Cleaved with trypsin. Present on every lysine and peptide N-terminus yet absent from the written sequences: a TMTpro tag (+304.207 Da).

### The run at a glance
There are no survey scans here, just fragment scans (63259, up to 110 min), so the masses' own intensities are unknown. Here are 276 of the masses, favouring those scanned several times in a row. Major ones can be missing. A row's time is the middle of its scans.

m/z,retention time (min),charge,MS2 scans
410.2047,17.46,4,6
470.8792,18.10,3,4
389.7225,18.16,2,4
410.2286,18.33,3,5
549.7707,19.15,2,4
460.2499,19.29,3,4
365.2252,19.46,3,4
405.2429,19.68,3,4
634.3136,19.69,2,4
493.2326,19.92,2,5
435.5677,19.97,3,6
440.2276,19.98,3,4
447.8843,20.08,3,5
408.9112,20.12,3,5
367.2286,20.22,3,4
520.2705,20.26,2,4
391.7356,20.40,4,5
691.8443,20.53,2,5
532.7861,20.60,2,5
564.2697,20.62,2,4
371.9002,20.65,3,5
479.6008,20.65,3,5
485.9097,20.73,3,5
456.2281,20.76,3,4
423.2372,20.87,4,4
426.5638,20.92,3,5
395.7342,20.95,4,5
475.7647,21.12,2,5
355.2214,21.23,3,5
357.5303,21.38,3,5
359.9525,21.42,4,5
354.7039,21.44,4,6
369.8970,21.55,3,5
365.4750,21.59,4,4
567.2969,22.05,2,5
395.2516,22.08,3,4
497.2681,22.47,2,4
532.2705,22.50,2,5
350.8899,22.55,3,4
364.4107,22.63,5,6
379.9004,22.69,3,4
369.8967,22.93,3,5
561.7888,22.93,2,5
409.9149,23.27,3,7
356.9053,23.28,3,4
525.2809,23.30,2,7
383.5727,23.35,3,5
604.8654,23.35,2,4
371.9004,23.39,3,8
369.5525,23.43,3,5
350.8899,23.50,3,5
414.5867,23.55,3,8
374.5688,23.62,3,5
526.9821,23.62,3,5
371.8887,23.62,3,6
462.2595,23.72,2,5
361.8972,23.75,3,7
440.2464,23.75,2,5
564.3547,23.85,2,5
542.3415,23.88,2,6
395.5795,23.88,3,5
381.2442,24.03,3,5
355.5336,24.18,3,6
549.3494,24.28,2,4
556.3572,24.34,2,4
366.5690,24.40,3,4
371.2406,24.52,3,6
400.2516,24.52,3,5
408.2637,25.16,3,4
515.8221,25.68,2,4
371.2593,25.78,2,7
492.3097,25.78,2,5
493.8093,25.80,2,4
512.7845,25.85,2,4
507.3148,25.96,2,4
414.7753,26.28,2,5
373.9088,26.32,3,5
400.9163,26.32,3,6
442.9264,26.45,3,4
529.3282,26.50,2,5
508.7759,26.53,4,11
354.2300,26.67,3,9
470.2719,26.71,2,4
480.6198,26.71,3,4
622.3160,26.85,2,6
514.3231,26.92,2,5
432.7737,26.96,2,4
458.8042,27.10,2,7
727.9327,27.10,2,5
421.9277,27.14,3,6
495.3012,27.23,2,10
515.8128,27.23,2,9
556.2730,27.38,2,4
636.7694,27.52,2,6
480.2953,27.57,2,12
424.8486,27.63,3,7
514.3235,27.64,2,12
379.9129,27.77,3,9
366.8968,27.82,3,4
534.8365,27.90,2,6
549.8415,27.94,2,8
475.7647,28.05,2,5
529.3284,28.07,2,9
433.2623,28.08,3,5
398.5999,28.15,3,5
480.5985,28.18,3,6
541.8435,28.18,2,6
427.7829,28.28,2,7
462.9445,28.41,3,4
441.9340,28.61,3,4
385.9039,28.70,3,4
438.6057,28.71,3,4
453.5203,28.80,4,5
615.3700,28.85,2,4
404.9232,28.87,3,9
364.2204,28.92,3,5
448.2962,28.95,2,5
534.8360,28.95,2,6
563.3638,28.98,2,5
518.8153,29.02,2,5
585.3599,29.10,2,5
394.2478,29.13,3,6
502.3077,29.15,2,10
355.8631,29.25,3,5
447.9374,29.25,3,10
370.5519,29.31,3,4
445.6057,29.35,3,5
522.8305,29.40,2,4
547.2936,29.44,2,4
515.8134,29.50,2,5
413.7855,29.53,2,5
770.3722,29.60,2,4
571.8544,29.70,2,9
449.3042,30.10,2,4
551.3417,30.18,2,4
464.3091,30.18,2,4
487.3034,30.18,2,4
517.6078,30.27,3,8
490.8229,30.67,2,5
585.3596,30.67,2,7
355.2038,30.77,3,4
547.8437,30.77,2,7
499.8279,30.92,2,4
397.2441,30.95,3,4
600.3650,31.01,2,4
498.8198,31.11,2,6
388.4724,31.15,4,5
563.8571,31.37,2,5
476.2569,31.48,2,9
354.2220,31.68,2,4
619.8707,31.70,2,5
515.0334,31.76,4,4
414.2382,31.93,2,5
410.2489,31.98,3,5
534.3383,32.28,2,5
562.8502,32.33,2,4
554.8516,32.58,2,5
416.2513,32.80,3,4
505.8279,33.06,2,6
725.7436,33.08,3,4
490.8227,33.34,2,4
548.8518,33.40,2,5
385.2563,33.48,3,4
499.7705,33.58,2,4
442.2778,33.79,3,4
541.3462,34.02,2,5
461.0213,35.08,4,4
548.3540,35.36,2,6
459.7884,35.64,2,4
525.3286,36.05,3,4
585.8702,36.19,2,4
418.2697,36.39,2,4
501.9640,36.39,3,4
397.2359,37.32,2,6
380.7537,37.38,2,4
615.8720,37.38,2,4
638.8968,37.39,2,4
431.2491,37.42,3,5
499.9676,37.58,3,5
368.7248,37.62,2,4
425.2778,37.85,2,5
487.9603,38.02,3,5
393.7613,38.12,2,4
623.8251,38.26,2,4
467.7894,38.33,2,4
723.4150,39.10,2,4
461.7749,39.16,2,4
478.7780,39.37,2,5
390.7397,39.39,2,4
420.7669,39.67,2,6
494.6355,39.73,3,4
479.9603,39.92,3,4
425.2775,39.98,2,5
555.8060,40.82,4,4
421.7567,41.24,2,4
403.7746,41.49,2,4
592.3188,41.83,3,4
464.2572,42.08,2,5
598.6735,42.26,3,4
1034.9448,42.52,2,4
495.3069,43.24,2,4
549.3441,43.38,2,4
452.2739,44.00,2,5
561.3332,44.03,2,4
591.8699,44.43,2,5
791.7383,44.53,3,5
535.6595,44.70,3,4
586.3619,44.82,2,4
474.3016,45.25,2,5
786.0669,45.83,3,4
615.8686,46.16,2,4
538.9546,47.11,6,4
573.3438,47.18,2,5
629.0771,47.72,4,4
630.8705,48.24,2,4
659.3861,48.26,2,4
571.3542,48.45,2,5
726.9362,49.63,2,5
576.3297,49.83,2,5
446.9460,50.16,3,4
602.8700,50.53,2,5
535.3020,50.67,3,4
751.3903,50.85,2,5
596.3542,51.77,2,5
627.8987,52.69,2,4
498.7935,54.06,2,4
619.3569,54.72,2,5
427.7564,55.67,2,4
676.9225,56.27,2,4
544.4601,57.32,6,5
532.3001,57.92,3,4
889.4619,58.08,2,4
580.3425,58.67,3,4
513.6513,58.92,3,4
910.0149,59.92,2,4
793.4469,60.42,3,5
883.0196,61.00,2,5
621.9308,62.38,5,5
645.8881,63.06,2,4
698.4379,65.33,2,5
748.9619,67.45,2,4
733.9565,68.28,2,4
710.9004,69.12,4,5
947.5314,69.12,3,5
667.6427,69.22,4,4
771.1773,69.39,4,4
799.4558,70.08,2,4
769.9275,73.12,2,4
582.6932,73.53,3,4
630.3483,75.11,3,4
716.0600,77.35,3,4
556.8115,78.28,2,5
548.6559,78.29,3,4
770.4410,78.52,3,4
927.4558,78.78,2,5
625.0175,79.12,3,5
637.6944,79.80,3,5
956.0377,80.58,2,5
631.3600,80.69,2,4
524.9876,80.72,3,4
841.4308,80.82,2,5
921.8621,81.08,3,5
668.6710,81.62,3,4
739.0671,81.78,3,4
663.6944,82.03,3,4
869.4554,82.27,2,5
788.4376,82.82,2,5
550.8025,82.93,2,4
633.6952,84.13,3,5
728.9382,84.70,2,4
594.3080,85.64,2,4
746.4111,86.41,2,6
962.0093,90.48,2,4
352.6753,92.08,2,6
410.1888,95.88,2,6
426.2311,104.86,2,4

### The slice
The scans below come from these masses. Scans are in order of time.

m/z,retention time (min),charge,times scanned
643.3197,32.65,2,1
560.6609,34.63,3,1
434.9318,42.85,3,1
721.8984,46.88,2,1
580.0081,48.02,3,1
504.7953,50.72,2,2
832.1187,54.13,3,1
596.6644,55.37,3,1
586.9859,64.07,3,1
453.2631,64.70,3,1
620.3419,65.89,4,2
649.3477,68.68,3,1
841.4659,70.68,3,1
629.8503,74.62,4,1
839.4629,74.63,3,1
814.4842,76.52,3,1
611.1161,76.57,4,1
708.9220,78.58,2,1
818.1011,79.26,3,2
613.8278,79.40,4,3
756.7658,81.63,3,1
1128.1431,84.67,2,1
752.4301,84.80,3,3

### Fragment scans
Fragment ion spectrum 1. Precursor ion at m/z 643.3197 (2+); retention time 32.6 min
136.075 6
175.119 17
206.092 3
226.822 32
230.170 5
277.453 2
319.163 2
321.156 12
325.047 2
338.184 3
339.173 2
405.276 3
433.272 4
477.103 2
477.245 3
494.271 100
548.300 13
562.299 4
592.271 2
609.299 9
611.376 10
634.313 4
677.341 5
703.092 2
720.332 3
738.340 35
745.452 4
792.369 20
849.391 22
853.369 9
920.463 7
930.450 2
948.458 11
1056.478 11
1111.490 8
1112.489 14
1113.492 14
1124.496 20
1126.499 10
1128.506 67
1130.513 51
Annotation: y1 +R = 175.119, y2 +Y = 338.184, y4 +GV = 494.271, y5 +D = 609.299, y6 +E = 738.340, y7 +D = 853.369, b1 +Q = 433.272, b2 +D = 548.300, b3 +E = 677.341, b4 +D = 792.369, b5 +G = 849.391, b6 +V = 948.458, y2-17 = 321.156, y4-17 = 477.245, y5-17 = 592.271, y6-18 = 720.332, b6-18 = 930.450, a1 = 405.276, a6 = 920.463, precursor-18^2+ = 634.313, imm. Y = 136.075
Interpretation: QDEDGVYR (prob. 0.99)

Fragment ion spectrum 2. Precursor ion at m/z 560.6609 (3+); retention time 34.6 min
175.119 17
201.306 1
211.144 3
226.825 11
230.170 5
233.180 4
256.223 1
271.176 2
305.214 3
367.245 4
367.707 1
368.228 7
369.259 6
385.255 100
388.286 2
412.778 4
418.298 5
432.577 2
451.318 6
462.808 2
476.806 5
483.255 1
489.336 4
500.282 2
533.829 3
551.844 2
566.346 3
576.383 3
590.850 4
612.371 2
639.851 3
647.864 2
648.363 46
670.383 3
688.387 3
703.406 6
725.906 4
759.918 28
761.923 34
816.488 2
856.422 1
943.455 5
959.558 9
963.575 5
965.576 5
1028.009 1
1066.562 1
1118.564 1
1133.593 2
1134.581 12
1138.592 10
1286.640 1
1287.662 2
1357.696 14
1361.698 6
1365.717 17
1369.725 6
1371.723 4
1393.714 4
Annotation: y1 +R = 175.119, y3 +PI = 385.255, y4 +D = 500.282, y7 +QNN = 856.422, y8 +S = 943.455, b1^2+ +K = 369.259, b2^2+ +S = 412.778, b3^2+ +Q = 476.806, b4^2+ +N = 533.829, b5^2+ +N = 590.850, b6^2+ +D = 648.363, y2-17 = 271.176, y3-18 = 367.245, y3-17 = 368.228, y4-17 = 483.255, b6-17^2+ = 639.851, PI internal = 211.144, cleaved tag = 305.214
Interpretation: KSQNNDPIR (prob. 0.99)

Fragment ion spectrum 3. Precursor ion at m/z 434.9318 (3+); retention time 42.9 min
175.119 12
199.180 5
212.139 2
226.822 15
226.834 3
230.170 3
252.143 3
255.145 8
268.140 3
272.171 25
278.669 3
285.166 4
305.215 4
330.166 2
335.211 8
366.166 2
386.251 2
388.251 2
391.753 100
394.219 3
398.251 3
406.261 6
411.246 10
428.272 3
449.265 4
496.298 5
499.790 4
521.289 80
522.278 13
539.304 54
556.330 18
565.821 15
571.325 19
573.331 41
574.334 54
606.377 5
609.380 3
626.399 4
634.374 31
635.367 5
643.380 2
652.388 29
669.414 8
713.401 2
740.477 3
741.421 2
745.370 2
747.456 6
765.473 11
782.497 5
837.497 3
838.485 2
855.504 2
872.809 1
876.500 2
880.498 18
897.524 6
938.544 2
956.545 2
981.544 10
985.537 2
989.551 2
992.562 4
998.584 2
Annotation: y1 +R = 175.119, y2 +P = 272.171, y3 +R = 428.272, y4 +Q = 556.330, y4^2+ = 278.669, y5 +I = 669.414, y5^2+ = 335.211, y6 +L = 782.497, y6^2+ = 391.753, y7 +D = 897.524, y7^2+ = 449.265, b1 +T = 406.261, b2 +D = 521.289, b3 +L = 634.374, b4 +I = 747.456, y2-17 = 255.145, y3-17 = 411.246, y4-17 = 539.304, y5-17 = 652.388, y6-17 = 765.473, y7-17 = 880.498, a3 = 606.377, QR internal = 285.166, IQR internal = 398.251, cleaved tag = 305.215
Interpretation: TDLIQRPR (prob. 0.99)

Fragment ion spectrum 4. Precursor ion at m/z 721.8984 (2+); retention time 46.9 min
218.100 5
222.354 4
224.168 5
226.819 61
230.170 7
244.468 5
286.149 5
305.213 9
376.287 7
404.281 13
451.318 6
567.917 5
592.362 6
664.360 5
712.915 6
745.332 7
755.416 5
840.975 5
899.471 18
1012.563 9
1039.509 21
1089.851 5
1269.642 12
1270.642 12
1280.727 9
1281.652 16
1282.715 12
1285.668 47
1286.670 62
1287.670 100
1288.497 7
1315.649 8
Annotation: y9 = 1039.509, b1 +V = 404.281, b3 +TS = 592.362, b4 +Y = 755.416, b6 +SG = 899.471, b7 +L = 1012.563, y2-17 = 286.149, a1 = 376.287, cleaved tag = 305.213
Interpretation: VTSYSGLQQR (prob. 0.85)

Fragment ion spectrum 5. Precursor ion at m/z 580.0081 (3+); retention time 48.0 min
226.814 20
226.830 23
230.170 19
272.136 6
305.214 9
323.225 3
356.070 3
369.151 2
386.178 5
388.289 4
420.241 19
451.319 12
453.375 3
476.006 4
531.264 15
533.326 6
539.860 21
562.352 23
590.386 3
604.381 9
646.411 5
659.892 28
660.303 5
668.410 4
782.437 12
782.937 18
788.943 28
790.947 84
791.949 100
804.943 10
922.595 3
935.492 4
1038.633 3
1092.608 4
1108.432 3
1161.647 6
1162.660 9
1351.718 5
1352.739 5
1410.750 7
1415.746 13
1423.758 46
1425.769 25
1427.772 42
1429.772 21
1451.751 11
Annotation: y4 = 531.264, y5 +E = 660.303, y6 +K = 1092.608, y8^2+ +LL = 659.892, b1 +D = 420.241, b2 +L = 533.326, b3 +L = 646.411, b4^2+ +K = 539.860, b5^2+ +E = 604.381, b6^2+ +Q = 668.410, y2-17 = 272.136, y3-17 = 386.178, cleaved tag = 305.214
Interpretation: DLLKEQNNR (prob. 0.99)

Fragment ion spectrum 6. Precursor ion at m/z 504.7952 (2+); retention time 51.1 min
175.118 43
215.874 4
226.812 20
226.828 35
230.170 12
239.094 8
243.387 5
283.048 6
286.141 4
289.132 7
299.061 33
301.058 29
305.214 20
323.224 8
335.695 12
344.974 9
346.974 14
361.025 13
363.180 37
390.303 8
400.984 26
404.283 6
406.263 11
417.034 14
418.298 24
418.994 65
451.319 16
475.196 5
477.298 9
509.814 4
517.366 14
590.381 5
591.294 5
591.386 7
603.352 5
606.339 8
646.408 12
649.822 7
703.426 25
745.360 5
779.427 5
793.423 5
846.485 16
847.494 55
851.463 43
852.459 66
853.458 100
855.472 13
Annotation: none
Interpretation: no confident match

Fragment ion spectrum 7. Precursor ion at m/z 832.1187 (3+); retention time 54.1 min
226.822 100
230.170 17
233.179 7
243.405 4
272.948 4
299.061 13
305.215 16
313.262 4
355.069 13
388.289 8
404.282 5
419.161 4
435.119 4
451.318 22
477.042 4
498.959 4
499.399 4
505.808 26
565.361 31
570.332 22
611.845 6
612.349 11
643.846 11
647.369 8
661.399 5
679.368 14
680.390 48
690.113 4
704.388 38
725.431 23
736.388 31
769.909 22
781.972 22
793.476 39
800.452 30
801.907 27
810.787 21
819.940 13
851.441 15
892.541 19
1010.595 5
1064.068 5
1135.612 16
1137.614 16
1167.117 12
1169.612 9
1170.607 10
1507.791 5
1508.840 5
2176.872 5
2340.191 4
Annotation: y1 +K = 451.318, y2 +N = 565.361, y3 +D = 680.390, y4 +I = 793.476, y5 +V = 892.541, y7 +NM = 1137.614, b4^2+ = 505.808, b5^2+ +E = 570.332, b6^2+ +M[Oxidation] = 643.846, b7^2+ +A = 679.368, b8^2+ +N = 736.388, b9^2+ +M = 801.907, b10^2+ +V = 851.441, precursor-64^3+ = 810.787, cleaved tag = 305.215
Interpretation: KGTDEM[Oxidation]ANMVIDNK (prob. 0.99)

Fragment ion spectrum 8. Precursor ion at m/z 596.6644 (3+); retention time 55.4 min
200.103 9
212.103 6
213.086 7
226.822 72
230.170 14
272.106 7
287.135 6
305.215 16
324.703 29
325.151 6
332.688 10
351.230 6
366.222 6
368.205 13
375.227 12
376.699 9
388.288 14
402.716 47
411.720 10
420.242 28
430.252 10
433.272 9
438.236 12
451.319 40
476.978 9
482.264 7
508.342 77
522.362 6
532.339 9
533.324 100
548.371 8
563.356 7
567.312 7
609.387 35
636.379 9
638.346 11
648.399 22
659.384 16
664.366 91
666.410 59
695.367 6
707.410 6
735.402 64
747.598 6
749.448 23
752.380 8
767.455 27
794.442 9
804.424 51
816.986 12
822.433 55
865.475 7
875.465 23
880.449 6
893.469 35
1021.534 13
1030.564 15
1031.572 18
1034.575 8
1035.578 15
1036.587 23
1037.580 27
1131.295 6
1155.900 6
Annotation: y1 +K = 451.319, y2 +G = 508.342, y3 +T = 609.387, y4 +G = 666.410, y5 +T = 767.455, b1 +D = 420.242, b2 +L = 533.324, b3 +M = 664.366, b4 +A = 735.402, b5 +S = 822.433, b6 +A = 893.469, b7 +Q = 1021.534, y4-18 = 648.399, y4-18^2+ = 324.703, y5-18 = 749.448, y5-18^2+ = 375.227, y8-18 = 1035.578, b5-18 = 804.424, b6-18 = 875.465, a4 = 707.410, a5 = 794.442, a6 = 865.475, AQ internal = 200.103, SAQ internal = 287.135, cleaved tag = 305.215
Interpretation: DLMASAQTGTGK (prob. 0.99)

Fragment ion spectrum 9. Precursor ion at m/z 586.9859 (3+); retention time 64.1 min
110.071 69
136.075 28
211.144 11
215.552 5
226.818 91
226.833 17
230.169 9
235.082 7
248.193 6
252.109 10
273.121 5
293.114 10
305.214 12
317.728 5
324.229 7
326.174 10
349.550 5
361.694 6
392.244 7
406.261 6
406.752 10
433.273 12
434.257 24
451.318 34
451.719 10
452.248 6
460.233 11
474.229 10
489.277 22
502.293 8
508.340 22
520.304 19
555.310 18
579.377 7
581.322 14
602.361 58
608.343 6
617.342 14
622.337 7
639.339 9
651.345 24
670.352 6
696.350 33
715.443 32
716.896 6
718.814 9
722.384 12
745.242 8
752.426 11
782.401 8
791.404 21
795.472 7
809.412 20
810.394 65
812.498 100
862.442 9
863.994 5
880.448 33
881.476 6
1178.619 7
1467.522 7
Annotation: y4 = 489.277, y5 +L = 602.361, y6 +I = 715.443, y7 +P = 812.498, y7^2+ = 406.752, y10 +N[Deamidated]NH = 1178.619, b1 +E = 434.257, b2 +F = 581.322, b3 +N[Deamidated] = 696.350, b4 +N = 810.394, b5^2+ +H = 474.229, y7-17 = 795.472, b9-18^2+ = 670.352, a1 = 406.261, a4 = 782.401, PI internal = 211.144, NH internal = 252.109, PIL internal = 324.229, imm. H = 110.071, cleaved tag = 305.214
Interpretation: EFN[Deamidated]NHPILSLNR (prob. 0.95)

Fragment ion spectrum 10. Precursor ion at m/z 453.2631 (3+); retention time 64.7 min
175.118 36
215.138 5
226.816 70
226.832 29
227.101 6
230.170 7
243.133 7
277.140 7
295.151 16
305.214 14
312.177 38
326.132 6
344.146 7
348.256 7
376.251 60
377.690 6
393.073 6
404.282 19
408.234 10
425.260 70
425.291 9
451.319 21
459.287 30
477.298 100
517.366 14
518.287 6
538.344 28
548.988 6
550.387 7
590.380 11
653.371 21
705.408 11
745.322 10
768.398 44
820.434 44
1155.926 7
Annotation: y1 +R = 175.118, y2 +H = 312.177, y3 +L = 425.260, y4 +I = 538.344, y5 +D = 653.371, y6 +D = 768.398, b1 +A = 376.251, b2 +T = 477.298, b3 +L = 590.380, b4 +D = 705.408, b5 +D = 820.434, y2-17 = 295.151, y3-17 = 408.234, b2-18 = 459.287, a1 = 348.256, TL internal = 215.138, LDD internal = 344.146, cleaved tag = 305.214
Interpretation: ATLDDILHR (prob. 0.99)

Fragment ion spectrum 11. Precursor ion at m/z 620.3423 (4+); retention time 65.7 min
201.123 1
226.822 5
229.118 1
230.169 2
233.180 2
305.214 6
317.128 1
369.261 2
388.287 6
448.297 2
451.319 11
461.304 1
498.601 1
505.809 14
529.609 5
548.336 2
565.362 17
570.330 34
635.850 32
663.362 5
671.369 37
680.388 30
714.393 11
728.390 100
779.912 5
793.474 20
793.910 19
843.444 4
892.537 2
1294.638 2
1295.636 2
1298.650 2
Relative to scan 7, the neutral mass is about 15.99 Da lighter. Shared peaks include that scan's b4^2+, b5^2+, y1, y2, y3, y4 and y5. Shifted by that mass, divided by the ion's charge: that scan's b6^2+ to 635.850, b7^2+ to 671.369, b8^2+ to 728.390, b9^2+ to 793.910, b10^2+ to 843.444.
Annotation: y1 +K = 451.319, y2 +N = 565.362, y3 +D = 680.388, y4 +I = 793.474, y5 +V = 892.537, b1^2+ +K = 369.261, b3^2+ +GT = 448.297, b4^2+ +D = 505.809, b5^2+ +E = 570.330, b6^2+ +M = 635.850, b7^2+ +A = 671.369, b8^2+ +N = 728.390, b9^2+ +M = 793.910, b10^2+ +V = 843.444, y2-17 = 548.336, y3-17 = 663.362, ID-28 internal = 201.123, ID internal = 229.118, MAN internal = 317.128, cleaved tag = 305.214
Interpretation: KGTDEMANMVIDNK (prob. 0.99)

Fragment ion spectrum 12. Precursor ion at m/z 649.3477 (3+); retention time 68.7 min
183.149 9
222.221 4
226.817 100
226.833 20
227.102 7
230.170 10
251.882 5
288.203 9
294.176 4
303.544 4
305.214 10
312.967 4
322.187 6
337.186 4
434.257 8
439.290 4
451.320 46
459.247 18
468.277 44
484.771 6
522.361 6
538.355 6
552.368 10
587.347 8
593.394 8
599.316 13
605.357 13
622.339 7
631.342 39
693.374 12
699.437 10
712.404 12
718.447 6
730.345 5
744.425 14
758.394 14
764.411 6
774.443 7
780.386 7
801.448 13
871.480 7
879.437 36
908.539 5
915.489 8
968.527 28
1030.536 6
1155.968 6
Annotation: y2 +FR = 322.187, y3 +H = 459.247, y6 +AID = 758.394, y7 +L = 871.480, y8 +P = 968.527, y8^2+ = 484.771, b1 +E = 434.257, b3 +TS = 622.339, b4 +A = 693.374, b5 +A = 764.411, b6 +D = 879.437, cleaved tag = 305.214
Interpretation: ETSAADVPLAIDHFR (prob. 0.99)

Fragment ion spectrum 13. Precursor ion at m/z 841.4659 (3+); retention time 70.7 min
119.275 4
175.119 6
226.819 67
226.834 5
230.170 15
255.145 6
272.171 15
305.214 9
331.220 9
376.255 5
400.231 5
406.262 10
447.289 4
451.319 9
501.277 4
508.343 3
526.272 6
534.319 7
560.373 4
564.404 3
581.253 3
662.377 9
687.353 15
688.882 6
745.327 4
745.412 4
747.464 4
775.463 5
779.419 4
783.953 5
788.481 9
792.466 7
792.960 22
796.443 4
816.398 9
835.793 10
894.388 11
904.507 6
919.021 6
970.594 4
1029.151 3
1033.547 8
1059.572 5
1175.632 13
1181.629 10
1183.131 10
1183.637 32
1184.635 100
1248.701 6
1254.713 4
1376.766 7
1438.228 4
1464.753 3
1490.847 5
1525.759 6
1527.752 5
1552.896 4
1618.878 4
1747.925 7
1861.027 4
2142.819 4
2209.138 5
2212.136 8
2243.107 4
Annotation: y1 +R = 175.119, y2 +P = 272.171, y3 +Q = 400.231, y4 +T = 501.277, y5 +W = 687.353, y6 +E = 816.398, y7 +K = 1248.701, y8 +Q = 1376.766, y8^2+ = 688.882, y10 +EL = 1618.878, y11 +E = 1747.925, b1 +T = 406.262, b2 +Q = 534.319, b3 +Q = 662.377, b4 +I = 775.463, b5 +E = 904.507, b6 +E = 1033.547, y2-17 = 255.145, a4 = 747.464, precursor-17^3+ = 835.793, cleaved tag = 305.214
Interpretation: TQQIEELQKEWTQPR (prob. 0.99)

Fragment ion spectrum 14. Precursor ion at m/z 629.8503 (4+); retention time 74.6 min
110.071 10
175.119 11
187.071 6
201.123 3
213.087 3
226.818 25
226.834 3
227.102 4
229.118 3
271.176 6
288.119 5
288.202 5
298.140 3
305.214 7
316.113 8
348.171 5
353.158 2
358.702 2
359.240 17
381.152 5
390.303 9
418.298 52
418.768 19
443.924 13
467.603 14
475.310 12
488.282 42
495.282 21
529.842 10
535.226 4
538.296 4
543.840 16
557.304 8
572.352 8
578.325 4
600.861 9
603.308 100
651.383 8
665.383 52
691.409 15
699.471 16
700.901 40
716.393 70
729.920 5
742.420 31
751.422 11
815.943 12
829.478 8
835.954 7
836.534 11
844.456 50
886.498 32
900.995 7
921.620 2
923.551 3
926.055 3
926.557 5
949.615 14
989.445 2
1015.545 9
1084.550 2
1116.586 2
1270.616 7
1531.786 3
Annotation: y1 +R = 175.119, y2 +I = 288.202, y3 +A = 359.240, y4 +E = 488.282, y5 +D = 603.308, y6 +I = 716.393, y6^2+ = 358.702, y7 +L = 829.478, y8 +G = 886.498, y9 +E = 1015.545, y10 +T = 1116.586, b1 +I = 418.298, b4 +PIA = 699.471, b5 +H = 836.534, b5^2+ = 418.768, b6 +L = 949.615, b6^2+ = 475.310, b7^2+ +H = 543.840, b8^2+ +G = 572.352, b9^2+ +G = 600.861, b10^2+ +E = 665.383, b10^3+ = 443.924, b11^2+ +A = 700.901, b11^3+ = 467.603, b12^2+ +T = 751.422, b13^2+ +E = 815.943, b14^2+ +G = 844.456, b15^2+ +L = 900.995, y2-17 = 271.176, b12-18^2+ = 742.420, a1 = 390.303, a6 = 921.620, GE internal = 187.071, ID-28 internal = 201.123, ID internal = 229.118, TEG internal = 288.119, DEA internal = 316.113, HGGE internal = 381.152, imm. H = 110.071, cleaved tag = 305.214
Interpretation: IPIAHLHGGEATEGLIDEAIR (prob. 0.99)

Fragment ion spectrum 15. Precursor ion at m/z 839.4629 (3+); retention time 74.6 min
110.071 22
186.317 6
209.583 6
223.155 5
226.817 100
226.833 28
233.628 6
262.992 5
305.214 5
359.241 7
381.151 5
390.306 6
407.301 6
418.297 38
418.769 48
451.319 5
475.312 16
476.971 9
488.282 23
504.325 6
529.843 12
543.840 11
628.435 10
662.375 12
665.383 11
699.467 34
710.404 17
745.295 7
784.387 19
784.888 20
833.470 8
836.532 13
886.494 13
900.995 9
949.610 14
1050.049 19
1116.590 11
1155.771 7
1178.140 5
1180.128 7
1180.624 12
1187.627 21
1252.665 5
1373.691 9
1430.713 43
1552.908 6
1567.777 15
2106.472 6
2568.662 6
Same neutral mass as scan 14, in a different charge state and at about the same time. Shared peaks include that scan's b6^2+, b7^2+, b10^2+, b15^2+, y3, y4, y8 and y10.
Annotation: y3 +AIR = 359.241, y4 +E = 488.282, y8 = 886.494, y10 +TE = 1116.590, y11 +A = 1187.627, y13 +GE = 1373.691, y14 +G = 1430.713, y15 +H = 1567.777, y15^2+ = 784.387, y20^2+ = 1050.049, b1 +I = 418.297, b3 +PI = 628.435, b4 +A = 699.467, b5 +H = 836.532, b5^2+ = 418.769, b6 +L = 949.610, b6^2+ = 475.312, b7^2+ +H = 543.840, b10^2+ +GGE = 665.383, b15^2+ = 900.995, a1 = 390.306, precursor-18^3+ = 833.470, HGGE internal = 381.151, imm. H = 110.071, cleaved tag = 305.214, y15^2+ iso1 = 784.888
Interpretation: IPIAHLHGGEATEGLIDEAIR (prob. 0.99)

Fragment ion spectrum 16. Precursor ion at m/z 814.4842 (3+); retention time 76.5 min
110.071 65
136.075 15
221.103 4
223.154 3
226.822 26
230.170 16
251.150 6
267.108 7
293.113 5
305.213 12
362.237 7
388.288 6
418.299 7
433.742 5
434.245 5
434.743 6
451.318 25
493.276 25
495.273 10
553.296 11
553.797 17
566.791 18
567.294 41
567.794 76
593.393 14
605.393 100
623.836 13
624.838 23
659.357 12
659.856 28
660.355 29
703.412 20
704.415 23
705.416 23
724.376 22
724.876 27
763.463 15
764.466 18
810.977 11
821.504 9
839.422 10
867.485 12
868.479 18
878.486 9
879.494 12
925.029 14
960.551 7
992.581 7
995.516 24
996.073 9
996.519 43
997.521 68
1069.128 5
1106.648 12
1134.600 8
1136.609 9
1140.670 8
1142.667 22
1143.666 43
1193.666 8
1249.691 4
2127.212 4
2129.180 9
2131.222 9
Annotation: y1 +K = 451.318, y3 +AA = 593.393, y5 +LD = 821.504, y8 +GEE = 1136.609, y9 +L = 1249.691, b1 +L = 418.299, b9^2+ = 810.977, b11^2+ +LD = 925.029, b12^2+ +A = 960.551, b13^2+ +A = 996.073, cleaved tag = 305.213
Interpretation: LEVNKLGEELDAAK (prob. 0.90)

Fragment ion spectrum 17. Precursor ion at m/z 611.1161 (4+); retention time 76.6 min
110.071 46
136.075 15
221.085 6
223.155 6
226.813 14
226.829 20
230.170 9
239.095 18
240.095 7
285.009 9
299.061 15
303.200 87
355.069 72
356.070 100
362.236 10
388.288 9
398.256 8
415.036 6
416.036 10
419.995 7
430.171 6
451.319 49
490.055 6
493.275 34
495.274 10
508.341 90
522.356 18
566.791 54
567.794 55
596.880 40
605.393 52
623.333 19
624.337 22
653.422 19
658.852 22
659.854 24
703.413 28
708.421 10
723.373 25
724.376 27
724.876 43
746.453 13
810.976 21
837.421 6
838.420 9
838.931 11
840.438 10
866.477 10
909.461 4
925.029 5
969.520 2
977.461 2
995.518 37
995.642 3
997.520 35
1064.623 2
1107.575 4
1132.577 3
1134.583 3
Same neutral mass as scan 16, at another charge and at about the same time. The peaks in common include scan 16's b9^2+, b11^2+ and y1.
Annotation: y1 +K = 451.319, y2 +A = 522.356, y4 +DA = 708.421, b5^2+ = 596.880, b6^2+ +L = 653.422, b8^2+ +GE = 746.453, b9^2+ +E = 810.976, b11^2+ +LD = 925.029
Interpretation: LEVNKLGEELDAAK (prob. 0.90)

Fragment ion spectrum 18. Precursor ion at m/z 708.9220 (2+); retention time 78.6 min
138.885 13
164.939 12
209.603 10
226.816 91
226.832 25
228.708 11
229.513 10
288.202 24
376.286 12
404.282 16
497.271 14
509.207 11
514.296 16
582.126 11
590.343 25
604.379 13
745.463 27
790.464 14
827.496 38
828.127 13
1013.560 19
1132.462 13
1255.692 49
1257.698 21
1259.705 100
Annotation: y2 +LR = 288.202, y4 +PE = 514.296, y7 +ISL = 827.496, y9 +AD = 1013.560, b1 +V = 404.282, b3 +AD = 590.343, b5 +IS = 790.464, y4-17 = 497.271, a1 = 376.286
Interpretation: VADISLPELR (prob. 0.99)

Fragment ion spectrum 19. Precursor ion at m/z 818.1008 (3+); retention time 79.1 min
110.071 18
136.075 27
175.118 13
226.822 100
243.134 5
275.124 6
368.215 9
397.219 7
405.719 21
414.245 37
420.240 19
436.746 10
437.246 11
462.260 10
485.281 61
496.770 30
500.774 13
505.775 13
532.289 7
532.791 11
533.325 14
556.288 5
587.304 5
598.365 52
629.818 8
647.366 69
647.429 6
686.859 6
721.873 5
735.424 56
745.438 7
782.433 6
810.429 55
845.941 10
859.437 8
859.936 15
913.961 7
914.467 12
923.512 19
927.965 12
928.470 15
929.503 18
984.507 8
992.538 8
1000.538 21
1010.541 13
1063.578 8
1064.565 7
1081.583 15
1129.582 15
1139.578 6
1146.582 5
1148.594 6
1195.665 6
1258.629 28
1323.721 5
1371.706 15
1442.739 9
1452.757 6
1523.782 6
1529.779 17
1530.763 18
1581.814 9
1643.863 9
Annotation: y1 +R = 175.118, y4 +PAA = 414.245, y5 +A = 485.281, y6 +I = 598.365, y7 +H = 735.424, y7^2+ = 368.215, y8^2+ +H = 436.746, y9 +G = 929.503, y10 +A = 1000.538, y10^2+ = 500.774, y11 +E = 1129.582, y12 +E = 1258.629, y12^2+ = 629.818, y13 +L = 1371.706, y14 +A = 1442.739, y14^2+ = 721.873, y15 +S = 1529.779, b1 +D = 420.240, b2 +I = 533.325, b3 +N = 647.366, b4 +Y = 810.429, b5 +L = 923.512, b6 +S = 1010.541, b7 +A = 1081.583, b10 +LEE = 1452.757, b11 +A = 1523.782, b13^2+ +GH = 859.437, b14^2+ +H = 927.965, b15^2+ +I = 984.507, y4-17 = 397.219, y11-18^2+ = 556.288, b6-18 = 992.538, b7-18 = 1063.578, a4 = 782.433, LE internal = 243.134, HH internal = 275.124, imm. H = 110.071, imm. Y = 136.075, y8^2+ iso1 = 437.246, b13^2+ iso1 = 859.936, b14^2+ iso1 = 928.470
Interpretation: DINYLSALEEAGHHIAPAAR (prob. 0.99)

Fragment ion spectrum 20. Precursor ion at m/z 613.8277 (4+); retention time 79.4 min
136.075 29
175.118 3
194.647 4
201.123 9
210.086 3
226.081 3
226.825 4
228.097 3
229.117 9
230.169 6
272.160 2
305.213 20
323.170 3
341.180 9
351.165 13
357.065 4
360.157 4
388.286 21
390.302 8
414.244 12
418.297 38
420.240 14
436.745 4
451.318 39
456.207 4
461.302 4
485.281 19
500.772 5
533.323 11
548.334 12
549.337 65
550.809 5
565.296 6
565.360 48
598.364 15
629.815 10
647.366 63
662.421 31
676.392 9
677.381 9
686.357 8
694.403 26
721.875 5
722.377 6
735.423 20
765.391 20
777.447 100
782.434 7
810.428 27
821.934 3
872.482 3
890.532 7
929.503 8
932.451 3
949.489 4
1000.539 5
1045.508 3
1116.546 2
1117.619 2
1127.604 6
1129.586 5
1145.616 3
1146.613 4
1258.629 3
Same neutral mass as scan 19, in a different charge state and at about the same time. Recurring here: scan 19's y8^2+, y9, y10, y10^2+, y11, y12, y12^2+ and y14^2+.
Annotation: y1 +R = 175.118, y4 +PAA = 414.244, y5 +A = 485.281, y6 +I = 598.364, y7 +H = 735.423, y8 +H = 872.482, y8^2+ = 436.745, y9 +G = 929.503, y10 +A = 1000.539, y10^2+ = 500.772, y11 +E = 1129.586, y11^2+ = 565.296, y12 +E = 1258.629, y12^2+ = 629.815, y13^2+ +L = 686.357, y14^2+ +A = 721.875, y15^2+ +S = 765.391, y16^2+ +L = 821.934, b1 +D = 420.240, b2 +I = 533.323, b3 +N = 647.366, b4 +Y = 810.428, a4 = 782.434, LSA internal = 272.160, imm. Y = 136.075, cleaved tag = 305.213, y14^2+ iso1 = 722.377
Interpretation: DINYLSALEEAGHHIAPAAR (prob. 0.99)

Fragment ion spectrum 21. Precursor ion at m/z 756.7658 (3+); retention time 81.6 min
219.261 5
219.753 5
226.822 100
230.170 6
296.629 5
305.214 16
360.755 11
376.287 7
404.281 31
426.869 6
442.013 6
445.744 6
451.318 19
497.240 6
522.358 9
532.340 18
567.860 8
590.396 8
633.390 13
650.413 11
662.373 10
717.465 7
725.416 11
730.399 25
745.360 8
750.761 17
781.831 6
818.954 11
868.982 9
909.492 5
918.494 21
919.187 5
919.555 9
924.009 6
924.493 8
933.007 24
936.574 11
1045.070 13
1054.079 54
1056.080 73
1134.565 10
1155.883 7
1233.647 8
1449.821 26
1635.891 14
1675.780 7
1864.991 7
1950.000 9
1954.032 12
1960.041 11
Annotation: y1 +K = 451.318, y3^2+ +IR = 360.755, y5 +SE = 936.574, y7^2+ +VV = 567.860, y10 +GEE = 1449.821, y10^2+ = 725.416, y11 +W = 1635.891, y12^2+ +T = 868.982, y13 +Q = 1864.991, y13^2+ = 933.007, b1 +V = 404.281, b2 +Q = 532.340, b3 +T = 633.390, b7 = 1134.565, b8 +V = 1233.647, b13^2+ = 909.492, y2-17 = 590.396, y5-17 = 919.555, y13-18^2+ = 924.009, y13-17^2+ = 924.493, a1 = 376.287, precursor-18^3+ = 750.761, cleaved tag = 305.214
Interpretation: VQTWGEEVVSEIRK (prob. 0.99)

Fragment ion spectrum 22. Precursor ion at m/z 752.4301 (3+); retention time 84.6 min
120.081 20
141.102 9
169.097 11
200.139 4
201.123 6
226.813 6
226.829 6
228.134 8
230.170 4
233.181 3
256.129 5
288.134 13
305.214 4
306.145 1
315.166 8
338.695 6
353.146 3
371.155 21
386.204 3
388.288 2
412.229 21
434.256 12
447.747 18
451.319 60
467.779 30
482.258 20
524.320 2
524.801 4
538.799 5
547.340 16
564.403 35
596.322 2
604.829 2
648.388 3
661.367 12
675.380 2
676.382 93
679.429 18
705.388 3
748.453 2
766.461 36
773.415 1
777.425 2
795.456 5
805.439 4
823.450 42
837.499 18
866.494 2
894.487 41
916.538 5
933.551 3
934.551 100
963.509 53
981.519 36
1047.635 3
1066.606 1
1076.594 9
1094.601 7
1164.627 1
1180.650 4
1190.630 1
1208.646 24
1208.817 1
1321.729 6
Annotation: y1 +K = 451.319, y2 +I = 564.403, y3 +D = 679.429, y4 +S = 766.461, y5 +A = 837.499, y6 +P = 934.551, y6^2+ = 467.779, y7 +I = 1047.635, y7^2+ = 524.320, b1 +E = 434.256, b2 +I = 547.340, b3 +E = 676.382, b4 +F = 823.450, b5 +A = 894.487, b6 +S = 981.519, b7 +L = 1094.601, b8 +N = 1208.646, b9 +I = 1321.729, y4-18 = 748.453, y6-18 = 916.538, b4-18 = 805.439, b6-18 = 963.509, b7-18 = 1076.594, b8-18 = 1190.630, a3 = 648.388, a4 = 795.456, a5 = 866.494, a7 = 1066.606, a8 = 1180.650, PA-28 internal = 141.102, PA internal = 169.097, LN-28 internal = 200.139, SL internal = 201.123, LN internal = 228.134, PAS internal = 256.129, FAS-18 internal = 288.134, FAS internal = 306.145, SLN internal = 315.166, PASD internal = 371.155, ASLN internal = 386.204, imm. F = 120.081, cleaved tag = 305.214
Interpretation: EIEFASLNIPASDIK (prob. 0.99)

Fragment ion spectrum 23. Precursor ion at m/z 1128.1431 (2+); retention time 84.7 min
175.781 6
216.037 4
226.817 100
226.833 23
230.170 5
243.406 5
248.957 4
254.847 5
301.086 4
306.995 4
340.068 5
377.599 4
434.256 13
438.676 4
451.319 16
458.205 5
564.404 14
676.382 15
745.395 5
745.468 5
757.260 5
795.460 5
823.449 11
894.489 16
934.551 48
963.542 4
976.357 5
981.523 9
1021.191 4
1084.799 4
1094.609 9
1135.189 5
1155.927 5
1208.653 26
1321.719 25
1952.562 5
The same neutral mass as scan 22, in a different charge state and at about the same time. Shared peaks include scan 22's b5, b6, b7, b8, b9, y1, y2 and y6.
Annotation: y1 +K = 451.319, y2 +I = 564.404, y6 = 934.551, b1 +E = 434.256, b3 +IE = 676.382, b4 +F = 823.449, b5 +A = 894.489, b6 +S = 981.523, b7 +L = 1094.609, b8 +N = 1208.653, b9 +I = 1321.719, a4 = 795.460
Interpretation: EIEFASLNIPASDIK (prob. 0.99)

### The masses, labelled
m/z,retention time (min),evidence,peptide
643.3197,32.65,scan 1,QDEDGVYR
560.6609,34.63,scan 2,KSQNNDPIR
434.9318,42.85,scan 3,TDLIQRPR
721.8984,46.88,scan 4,VTSYSGLQQR
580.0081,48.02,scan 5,DLLKEQNNR
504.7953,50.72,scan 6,not assigned
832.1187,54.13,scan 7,KGTDEM[Oxidation]ANMVIDNK
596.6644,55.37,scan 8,DLMASAQTGTGK
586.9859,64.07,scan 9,EFN[Deamidated]NHPILSLNR
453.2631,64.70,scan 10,ATLDDILHR
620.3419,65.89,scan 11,KGTDEMANMVIDNK
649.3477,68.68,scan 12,ETSAADVPLAIDHFR
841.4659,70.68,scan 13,TQQIEELQKEWTQPR
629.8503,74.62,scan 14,IPIAHLHGGEATEGLIDEAIR
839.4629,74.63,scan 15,IPIAHLHGGEATEGLIDEAIR
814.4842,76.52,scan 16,LEVNKLGEELDAAK
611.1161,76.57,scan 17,LEVNKLGEELDAAK
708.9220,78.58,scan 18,VADISLPELR
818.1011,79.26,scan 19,DINYLSALEEAGHHIAPAAR
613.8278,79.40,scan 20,DINYLSALEEAGHHIAPAAR
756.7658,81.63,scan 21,VQTWGEEVVSEIRK
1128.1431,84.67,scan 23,EIEFASLNIPASDIK
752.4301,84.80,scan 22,EIEFASLNIPASDIK